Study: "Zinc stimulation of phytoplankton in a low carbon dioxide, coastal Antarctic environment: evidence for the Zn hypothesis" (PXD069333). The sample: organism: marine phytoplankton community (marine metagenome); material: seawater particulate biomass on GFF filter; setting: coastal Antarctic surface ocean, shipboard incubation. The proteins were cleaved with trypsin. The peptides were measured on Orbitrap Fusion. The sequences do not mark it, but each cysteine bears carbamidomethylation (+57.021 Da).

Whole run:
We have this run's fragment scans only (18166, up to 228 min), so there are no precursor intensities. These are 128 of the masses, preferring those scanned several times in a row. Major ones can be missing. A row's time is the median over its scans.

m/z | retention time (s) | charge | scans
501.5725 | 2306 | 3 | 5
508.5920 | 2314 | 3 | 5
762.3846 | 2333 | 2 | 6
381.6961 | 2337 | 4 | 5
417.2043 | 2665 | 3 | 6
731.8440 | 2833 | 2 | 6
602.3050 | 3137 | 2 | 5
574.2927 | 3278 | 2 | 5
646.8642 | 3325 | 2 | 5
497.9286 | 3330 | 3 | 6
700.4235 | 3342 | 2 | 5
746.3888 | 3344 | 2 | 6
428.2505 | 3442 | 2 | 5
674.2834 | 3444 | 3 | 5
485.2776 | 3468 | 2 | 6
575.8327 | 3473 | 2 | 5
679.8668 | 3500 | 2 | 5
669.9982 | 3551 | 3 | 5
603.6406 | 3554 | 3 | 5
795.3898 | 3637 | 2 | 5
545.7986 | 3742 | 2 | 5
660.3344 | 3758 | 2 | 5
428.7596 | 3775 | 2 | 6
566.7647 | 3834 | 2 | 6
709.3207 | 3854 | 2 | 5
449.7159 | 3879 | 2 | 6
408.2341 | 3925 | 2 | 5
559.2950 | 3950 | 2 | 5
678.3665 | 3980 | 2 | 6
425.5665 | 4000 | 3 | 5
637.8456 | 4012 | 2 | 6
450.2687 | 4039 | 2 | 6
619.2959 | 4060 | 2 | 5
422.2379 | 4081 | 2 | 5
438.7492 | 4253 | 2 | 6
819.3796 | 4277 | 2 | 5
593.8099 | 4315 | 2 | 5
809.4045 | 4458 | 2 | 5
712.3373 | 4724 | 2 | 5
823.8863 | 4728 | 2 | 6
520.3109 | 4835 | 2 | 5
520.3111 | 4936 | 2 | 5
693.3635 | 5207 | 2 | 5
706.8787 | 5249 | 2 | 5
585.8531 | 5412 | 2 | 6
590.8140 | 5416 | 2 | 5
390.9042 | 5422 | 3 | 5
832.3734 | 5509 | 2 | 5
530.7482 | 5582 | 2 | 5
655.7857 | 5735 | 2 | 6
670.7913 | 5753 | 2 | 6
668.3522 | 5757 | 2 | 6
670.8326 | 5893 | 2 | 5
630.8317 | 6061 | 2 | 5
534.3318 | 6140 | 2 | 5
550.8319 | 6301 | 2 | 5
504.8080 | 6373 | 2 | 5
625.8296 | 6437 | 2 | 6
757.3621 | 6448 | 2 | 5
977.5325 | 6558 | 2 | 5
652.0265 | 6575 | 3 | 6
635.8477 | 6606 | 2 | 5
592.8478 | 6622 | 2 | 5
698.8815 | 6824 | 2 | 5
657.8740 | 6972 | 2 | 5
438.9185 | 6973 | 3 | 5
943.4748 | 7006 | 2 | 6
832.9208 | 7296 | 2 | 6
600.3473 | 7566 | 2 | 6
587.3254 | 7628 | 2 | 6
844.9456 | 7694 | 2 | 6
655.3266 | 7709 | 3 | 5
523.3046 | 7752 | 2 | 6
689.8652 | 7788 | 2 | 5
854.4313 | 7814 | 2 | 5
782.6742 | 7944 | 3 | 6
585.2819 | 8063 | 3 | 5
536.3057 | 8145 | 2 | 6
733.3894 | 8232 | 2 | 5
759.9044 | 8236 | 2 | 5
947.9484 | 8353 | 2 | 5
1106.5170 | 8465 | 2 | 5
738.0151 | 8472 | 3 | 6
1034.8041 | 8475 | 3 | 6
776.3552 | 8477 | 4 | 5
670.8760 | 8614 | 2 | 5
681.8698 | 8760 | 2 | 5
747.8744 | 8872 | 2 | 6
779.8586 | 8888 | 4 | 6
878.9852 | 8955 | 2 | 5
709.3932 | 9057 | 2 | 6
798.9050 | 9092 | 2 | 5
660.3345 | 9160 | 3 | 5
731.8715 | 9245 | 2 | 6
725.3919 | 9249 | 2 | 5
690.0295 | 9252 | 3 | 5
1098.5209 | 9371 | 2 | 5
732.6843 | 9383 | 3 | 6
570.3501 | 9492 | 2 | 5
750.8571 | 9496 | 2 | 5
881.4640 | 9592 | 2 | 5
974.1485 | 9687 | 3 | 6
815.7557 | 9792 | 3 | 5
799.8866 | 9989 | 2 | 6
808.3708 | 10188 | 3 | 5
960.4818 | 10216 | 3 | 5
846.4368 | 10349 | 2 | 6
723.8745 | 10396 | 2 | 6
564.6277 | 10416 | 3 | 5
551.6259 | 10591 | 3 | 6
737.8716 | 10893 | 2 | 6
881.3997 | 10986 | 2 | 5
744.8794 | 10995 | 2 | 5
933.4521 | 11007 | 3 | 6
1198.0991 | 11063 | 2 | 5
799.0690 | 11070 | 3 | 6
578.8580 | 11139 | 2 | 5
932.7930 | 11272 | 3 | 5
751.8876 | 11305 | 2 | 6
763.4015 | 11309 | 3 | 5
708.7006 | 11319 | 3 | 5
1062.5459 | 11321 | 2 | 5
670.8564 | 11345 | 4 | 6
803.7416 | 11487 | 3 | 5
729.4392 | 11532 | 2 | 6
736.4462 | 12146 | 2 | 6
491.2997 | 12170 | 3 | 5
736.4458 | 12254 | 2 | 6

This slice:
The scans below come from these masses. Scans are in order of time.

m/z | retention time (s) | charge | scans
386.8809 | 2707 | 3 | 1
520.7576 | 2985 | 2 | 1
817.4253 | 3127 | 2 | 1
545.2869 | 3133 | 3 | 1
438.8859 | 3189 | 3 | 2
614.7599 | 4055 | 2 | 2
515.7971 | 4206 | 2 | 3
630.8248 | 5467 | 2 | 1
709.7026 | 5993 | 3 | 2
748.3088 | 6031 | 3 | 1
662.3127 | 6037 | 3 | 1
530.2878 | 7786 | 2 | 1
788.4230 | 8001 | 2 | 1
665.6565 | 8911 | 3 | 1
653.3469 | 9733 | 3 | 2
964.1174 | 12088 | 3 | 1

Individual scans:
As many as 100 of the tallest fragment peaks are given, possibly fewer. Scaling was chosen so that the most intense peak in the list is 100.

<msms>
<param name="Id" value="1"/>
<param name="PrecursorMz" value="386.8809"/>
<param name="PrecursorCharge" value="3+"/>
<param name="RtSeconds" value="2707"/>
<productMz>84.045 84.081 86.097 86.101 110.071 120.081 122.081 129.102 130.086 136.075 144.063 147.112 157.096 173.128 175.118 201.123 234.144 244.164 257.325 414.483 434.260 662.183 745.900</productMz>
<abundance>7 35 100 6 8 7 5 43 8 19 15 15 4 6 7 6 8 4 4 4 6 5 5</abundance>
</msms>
Likeliest peptide: no reliable match

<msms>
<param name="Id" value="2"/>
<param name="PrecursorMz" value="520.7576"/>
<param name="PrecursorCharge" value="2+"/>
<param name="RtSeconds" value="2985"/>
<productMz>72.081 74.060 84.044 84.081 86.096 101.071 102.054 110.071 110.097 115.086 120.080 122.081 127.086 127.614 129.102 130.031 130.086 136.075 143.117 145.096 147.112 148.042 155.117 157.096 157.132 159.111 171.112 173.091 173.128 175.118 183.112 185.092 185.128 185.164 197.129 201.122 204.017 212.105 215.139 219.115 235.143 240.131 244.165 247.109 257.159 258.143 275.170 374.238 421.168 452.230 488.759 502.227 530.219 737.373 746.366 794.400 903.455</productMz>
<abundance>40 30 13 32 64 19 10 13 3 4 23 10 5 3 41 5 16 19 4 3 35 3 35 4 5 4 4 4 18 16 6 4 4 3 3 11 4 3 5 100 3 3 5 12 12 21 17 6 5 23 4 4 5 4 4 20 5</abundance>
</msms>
Likeliest peptide: M[Oxidation]VGSEFVQK (prob. 80%); else something else (prob. 20%)
Fragment assignments: y1 = 147.11, y2 = 275.17, y3 = 374.24, y6 = 737.37, y7 = 794.40, b2 = 247.11, y1-H2O = 129.10, y1-NH3 = 130.09, y2-H2O = 257.16, y2-NH3 = 258.14, b2-CH4SO = 183.11, b3-CH4SO = 240.13, a2 = 219.12, prec-CH4SO++ = 488.76, internal GSEF = 421.17, imm. V = 72.08, imm. E-H2O = 84.04, imm. K-NH3 = 84.08, imm. Q = 101.07, imm. E = 102.05, imm. F = 120.08

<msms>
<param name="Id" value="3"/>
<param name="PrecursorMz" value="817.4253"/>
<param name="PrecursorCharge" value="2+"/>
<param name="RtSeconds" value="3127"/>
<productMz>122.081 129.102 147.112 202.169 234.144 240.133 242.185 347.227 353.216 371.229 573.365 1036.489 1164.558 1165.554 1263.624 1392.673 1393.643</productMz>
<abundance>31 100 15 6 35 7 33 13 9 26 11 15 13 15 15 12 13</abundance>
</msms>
Likeliest peptide: LKEVQDTCSP[Oxidation]IISK (prob. 70%); else something else (prob. 30%)
Fragment assignments: y1 = 147.11, y2 = 234.14, y3 = 347.23, y5 = 573.37, y9 = 1036.49, y10 = 1164.56, y11 = 1263.62, y12 = 1392.67, b2 = 242.19, b3 = 371.23, y1-H2O = 129.10, b3-H2O = 353.22, y10 isotope = 1165.55

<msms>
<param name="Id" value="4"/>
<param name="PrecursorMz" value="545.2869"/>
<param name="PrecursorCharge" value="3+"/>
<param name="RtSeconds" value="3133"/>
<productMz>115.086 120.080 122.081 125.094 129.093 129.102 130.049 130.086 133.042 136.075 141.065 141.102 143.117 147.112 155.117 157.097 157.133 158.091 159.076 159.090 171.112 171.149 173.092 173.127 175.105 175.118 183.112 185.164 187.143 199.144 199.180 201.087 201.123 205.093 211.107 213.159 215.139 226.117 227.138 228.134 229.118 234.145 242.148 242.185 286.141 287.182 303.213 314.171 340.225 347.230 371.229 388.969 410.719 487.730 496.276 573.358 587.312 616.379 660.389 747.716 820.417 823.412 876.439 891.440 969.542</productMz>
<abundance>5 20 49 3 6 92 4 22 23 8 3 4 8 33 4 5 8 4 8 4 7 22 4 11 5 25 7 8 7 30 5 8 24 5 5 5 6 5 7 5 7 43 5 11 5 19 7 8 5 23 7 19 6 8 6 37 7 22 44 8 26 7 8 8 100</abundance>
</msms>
Likeliest peptide: LKEVQDTCSP[Oxidation]IISK (prob. 75%); else something else (prob. 25%)
Fragment assignments: y1 = 147.11, y2 = 234.15, y3 = 347.23, y5 = 573.36, y5++ = 287.18, y6 = 660.39, y7 = 820.42, y7++ = 410.72, b2 = 242.19, b3 = 371.23, b8++ = 487.73, y1-H2O = 129.10, y1-NH3 = 130.09, b4-NH3++ = 227.14, internal SP[Oxidation]I = 314.17, imm. C(cam) = 133.04

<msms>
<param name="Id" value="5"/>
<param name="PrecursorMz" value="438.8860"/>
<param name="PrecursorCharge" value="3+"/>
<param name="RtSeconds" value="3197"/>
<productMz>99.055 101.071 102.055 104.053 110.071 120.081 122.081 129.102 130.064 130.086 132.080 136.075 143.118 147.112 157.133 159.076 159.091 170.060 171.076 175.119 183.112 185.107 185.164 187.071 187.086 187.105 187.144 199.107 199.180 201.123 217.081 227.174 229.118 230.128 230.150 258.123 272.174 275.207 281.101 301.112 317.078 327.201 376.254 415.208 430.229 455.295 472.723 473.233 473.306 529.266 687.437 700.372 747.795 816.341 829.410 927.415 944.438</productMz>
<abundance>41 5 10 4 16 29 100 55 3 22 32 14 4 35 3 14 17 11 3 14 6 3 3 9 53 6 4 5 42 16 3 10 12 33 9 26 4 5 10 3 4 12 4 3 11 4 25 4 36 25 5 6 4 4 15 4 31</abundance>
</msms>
Likeliest peptide: AWIDENRPGEK (prob. 99%)
Fragment assignments: y1 = 147.11, y4 = 430.23, y6 = 700.37, y7 = 829.41, y7++ = 415.21, y8 = 944.44, y8++ = 472.72, y9++ = 529.27, b2 = 258.12, y1-H2O = 129.10, y1-NH3 = 130.09, y8-NH3 = 927.42, a2 = 230.13, imm. E = 102.06, imm. W = 159.09

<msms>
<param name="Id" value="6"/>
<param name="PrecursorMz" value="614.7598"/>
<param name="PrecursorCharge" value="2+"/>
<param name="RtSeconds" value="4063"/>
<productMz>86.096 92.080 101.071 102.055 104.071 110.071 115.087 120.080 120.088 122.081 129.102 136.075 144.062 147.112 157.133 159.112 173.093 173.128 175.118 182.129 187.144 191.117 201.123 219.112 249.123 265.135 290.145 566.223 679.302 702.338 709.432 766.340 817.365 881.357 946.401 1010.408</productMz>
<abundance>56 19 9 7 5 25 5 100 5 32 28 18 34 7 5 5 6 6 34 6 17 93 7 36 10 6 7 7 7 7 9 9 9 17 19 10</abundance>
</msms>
Likeliest peptide: AFEDSLM[Oxidation]EDR (prob. 99%)
Fragment assignments: y1 = 175.12, y2 = 290.15, y4 = 566.22, y5 = 679.30, y6 = 766.34, y7 = 881.36, y8 = 1010.41, b2 = 219.11, y6-CH4SO = 702.34, y7-CH4SO = 817.37, a2 = 191.12, internal SL-CO = 173.13, internal SL = 201.12, imm. L/I = 86.10, imm. E = 102.06, imm. F = 120.08

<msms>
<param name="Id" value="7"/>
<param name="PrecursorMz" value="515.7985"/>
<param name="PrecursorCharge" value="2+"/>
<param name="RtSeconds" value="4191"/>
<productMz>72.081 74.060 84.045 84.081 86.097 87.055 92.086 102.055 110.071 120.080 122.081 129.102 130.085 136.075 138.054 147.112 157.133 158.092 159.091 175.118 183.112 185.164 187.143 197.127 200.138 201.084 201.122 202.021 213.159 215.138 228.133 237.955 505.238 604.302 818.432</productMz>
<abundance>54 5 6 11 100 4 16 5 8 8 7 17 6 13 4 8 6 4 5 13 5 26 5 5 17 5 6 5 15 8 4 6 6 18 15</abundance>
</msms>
Likeliest peptide: VLTLVSNER (prob. 95%)
Fragment assignments: y1 = 175.12, y4 = 505.24, y5 = 604.30, y7 = 818.43, b2 = 213.16, y1-NH3 = 158.09, a2 = 185.16, internal LT-CO = 187.14, internal LT-H2O = 197.13, internal LT = 215.14, imm. V = 72.08, imm. T = 74.06, imm. E-H2O = 84.05, imm. L/I = 86.10, imm. N = 87.06, imm. E = 102.06

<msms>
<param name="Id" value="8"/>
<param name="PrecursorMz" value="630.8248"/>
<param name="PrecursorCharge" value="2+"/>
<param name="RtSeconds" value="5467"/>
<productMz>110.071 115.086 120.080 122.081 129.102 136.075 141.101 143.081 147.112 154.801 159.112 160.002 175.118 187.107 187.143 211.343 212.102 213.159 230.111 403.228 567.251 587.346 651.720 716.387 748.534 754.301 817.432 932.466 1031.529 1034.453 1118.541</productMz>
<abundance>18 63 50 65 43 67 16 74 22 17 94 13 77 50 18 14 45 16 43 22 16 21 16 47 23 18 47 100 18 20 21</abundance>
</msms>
Likeliest peptide: AASVDTEAILDR (prob. 99%)
Fragment assignments: y1 = 175.12, y3 = 403.23, y5 = 587.35, y6 = 716.39, y7 = 817.43, y8 = 932.47, y9 = 1031.53, y10 = 1118.54, b2 = 143.08, b3 = 230.11, b3-H2O = 212.10, a2 = 115.09, internal SV-CO = 159.11, internal SV = 187.11

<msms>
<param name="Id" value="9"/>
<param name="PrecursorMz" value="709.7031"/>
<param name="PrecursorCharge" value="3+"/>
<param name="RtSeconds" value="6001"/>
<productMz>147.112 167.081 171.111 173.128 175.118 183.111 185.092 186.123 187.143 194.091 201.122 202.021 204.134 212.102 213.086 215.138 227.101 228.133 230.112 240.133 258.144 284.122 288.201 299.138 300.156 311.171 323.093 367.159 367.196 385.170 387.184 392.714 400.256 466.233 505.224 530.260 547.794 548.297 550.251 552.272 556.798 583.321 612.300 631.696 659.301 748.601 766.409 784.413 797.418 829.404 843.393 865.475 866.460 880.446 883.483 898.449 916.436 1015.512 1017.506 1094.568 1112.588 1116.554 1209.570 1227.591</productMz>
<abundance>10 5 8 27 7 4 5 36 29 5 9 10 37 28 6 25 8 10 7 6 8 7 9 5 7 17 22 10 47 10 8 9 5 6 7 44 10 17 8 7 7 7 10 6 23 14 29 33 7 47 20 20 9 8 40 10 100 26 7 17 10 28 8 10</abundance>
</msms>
Likeliest peptide: LTGKPEGTVQTVSGLEYYGK (prob. 99%)
Fragment assignments: y1 = 147.11, y2 = 204.13, y3 = 367.20, y4 = 530.26, y5 = 659.30, y7 = 829.40, y8 = 916.44, y9 = 1015.51, y10 = 1116.55, b2 = 215.14, b4 = 400.26, b8 = 784.41, b8++ = 392.71, b9 = 883.48, b11 = 1112.59, b11++ = 556.80, y2-H2O = 186.12, y11-NH3 = 1227.59, b8-H2O = 766.41, b9-H2O = 865.48, b9-NH3 = 866.46, b11-H2O++ = 547.79, a2 = 187.14, internal GL = 171.11, internal TV-CO = 173.13, internal TV-H2O = 183.11, internal TV = 201.12, internal QT-H2O = 212.10, internal PE = 227.10, internal VQ = 228.13, internal QT = 230.11, internal GTV-H2O = 240.13, internal GTV = 258.14, internal PEG = 284.12, internal GLE = 300.16, internal PEGT = 385.17, internal EGTV = 387.18, internal PEGTVQ = 612.30

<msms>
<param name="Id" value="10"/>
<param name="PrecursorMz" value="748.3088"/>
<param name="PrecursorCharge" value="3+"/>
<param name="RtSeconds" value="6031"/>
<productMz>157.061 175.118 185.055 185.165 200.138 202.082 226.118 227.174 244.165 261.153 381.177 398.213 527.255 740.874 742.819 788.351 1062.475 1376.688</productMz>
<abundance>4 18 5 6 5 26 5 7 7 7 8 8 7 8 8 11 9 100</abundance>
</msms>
Likeliest peptide: SNYNDAQDCIEFCVEHNK (prob. 90%)
Fragment assignments: y2 = 261.15, y3 = 398.21, y4 = 527.26, b2 = 202.08, b2-NH3 = 185.06

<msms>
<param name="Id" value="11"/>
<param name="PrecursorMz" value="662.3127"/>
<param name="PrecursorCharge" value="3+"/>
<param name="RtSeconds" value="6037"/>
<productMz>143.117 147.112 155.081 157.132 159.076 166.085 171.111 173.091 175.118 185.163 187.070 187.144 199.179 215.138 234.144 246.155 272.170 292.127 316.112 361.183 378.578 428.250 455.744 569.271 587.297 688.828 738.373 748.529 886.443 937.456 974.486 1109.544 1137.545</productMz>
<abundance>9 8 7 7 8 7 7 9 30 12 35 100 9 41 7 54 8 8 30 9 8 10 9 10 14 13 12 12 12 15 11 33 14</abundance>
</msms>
Likeliest peptide: ADELYQQYDEQLKDAR (prob. 90%)
Fragment assignments: y1 = 175.12, y2 = 246.16, y3 = 361.18, y8 = 974.49, y9 = 1137.55, y9++ = 569.27, b2 = 187.07, b3 = 316.11, y11-NH3++ = 688.83, a2 = 159.08, internal LKDA = 428.25

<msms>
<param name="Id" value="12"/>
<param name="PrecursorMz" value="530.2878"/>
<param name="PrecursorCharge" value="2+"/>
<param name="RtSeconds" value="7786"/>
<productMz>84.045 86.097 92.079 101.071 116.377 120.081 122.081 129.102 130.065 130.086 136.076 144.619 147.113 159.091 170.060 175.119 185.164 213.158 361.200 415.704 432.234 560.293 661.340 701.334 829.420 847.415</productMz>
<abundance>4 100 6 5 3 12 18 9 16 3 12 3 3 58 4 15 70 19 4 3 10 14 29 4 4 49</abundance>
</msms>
Likeliest peptide: LVWTQAWR (prob. 99%)
Fragment assignments: y1 = 175.12, y2 = 361.20, y3 = 432.23, y4 = 560.29, y5 = 661.34, y6 = 847.42, b2 = 213.16, y6-NH3++ = 415.70, a2 = 185.16, imm. Q-NH3 = 84.05, imm. L/I = 86.10, imm. Q = 101.07, imm. W = 159.09

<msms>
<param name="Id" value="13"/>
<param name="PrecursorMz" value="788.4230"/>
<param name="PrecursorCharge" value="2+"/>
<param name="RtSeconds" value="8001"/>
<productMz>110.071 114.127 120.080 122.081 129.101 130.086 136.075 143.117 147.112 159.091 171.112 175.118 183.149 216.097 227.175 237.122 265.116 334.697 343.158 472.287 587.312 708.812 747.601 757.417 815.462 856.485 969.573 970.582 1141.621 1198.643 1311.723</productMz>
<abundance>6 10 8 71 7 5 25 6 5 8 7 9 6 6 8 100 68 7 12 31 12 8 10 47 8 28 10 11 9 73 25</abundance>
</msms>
Likeliest peptide: unknown

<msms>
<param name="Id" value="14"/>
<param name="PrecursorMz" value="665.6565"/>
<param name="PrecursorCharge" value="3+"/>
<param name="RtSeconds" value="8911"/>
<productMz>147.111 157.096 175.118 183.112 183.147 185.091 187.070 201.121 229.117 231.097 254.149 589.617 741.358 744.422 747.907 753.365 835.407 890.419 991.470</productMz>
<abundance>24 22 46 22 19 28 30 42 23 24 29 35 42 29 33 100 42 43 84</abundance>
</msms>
Likeliest peptide: LDPSTTEFLTHACALYR (prob. 90%)
Fragment assignments: y1 = 175.12, y6 = 753.37, y7 = 890.42, y8 = 991.47, y12++ = 741.36, y15+++ = 589.62, b2 = 229.12, a2 = 201.12, internal PS-CO = 157.10, internal PS = 185.09, internal TE = 231.10

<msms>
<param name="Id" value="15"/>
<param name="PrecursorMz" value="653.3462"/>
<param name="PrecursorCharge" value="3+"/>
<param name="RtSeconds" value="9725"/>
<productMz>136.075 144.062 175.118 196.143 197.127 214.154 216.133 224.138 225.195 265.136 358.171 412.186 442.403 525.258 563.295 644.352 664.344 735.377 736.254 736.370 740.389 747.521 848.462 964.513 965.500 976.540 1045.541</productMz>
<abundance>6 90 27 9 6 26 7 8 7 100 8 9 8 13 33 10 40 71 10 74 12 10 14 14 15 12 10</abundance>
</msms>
Likeliest peptide: SKPQDAIIEQIATGSMLR (prob. 90%)
Fragment assignments: y1 = 175.12, y5 = 563.30, y6 = 664.34, y7 = 735.38, y8 = 848.46, b2 = 216.13, b7 = 740.39, b9-H2O = 964.51, b9-NH3 = 965.50

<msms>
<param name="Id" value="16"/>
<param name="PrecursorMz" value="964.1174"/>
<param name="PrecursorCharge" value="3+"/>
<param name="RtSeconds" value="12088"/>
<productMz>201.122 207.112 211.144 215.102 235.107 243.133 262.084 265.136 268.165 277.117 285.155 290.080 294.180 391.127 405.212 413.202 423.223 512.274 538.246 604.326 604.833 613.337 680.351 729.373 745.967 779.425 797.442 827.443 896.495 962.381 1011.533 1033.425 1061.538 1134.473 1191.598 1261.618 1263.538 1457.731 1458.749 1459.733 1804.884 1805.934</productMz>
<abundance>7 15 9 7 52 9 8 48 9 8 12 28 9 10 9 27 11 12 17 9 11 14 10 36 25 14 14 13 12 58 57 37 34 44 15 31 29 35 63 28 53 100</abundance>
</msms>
Likeliest peptide: VPTVDVSVVDLTCELETACTYDEFK (prob. 90%)
Fragment assignments: y2 = 294.18, y3 = 423.22, y4 = 538.25, y7 = 962.38, y8 = 1033.43, y9 = 1134.47, y10 = 1263.54, b5 = 512.27, b8 = 797.44, b9 = 896.50, b10 = 1011.53, y3-H2O = 405.21, b7-H2O = 680.35, b8-H2O = 779.43, internal TCE = 391.13, internal PTVD = 413.20

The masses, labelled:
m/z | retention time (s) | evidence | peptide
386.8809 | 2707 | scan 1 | unknown
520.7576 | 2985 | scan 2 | M[Oxidation]VGSEFVQK (uncertain)
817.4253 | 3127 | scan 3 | LKEVQDTCSP[Oxidation]IISK (uncertain)
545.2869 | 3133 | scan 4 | LKEVQDTCSP[Oxidation]IISK (uncertain)
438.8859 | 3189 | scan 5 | AWIDENRPGEK
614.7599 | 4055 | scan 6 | AFEDSLM[Oxidation]EDR
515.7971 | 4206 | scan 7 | VLTLVSNER
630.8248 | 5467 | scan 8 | AASVDTEAILDR
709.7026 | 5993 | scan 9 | LTGKPEGTVQTVSGLEYYGK
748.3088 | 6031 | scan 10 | SNYNDAQDCIEFCVEHNK
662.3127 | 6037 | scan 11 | ADELYQQYDEQLKDAR
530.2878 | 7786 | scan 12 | LVWTQAWR
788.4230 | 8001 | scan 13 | unknown
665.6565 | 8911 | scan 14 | LDPSTTEFLTHACALYR
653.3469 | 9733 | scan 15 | SKPQDAIIEQIATGSMLR
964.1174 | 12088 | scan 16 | VPTVDVSVVDLTCELETACTYDEFK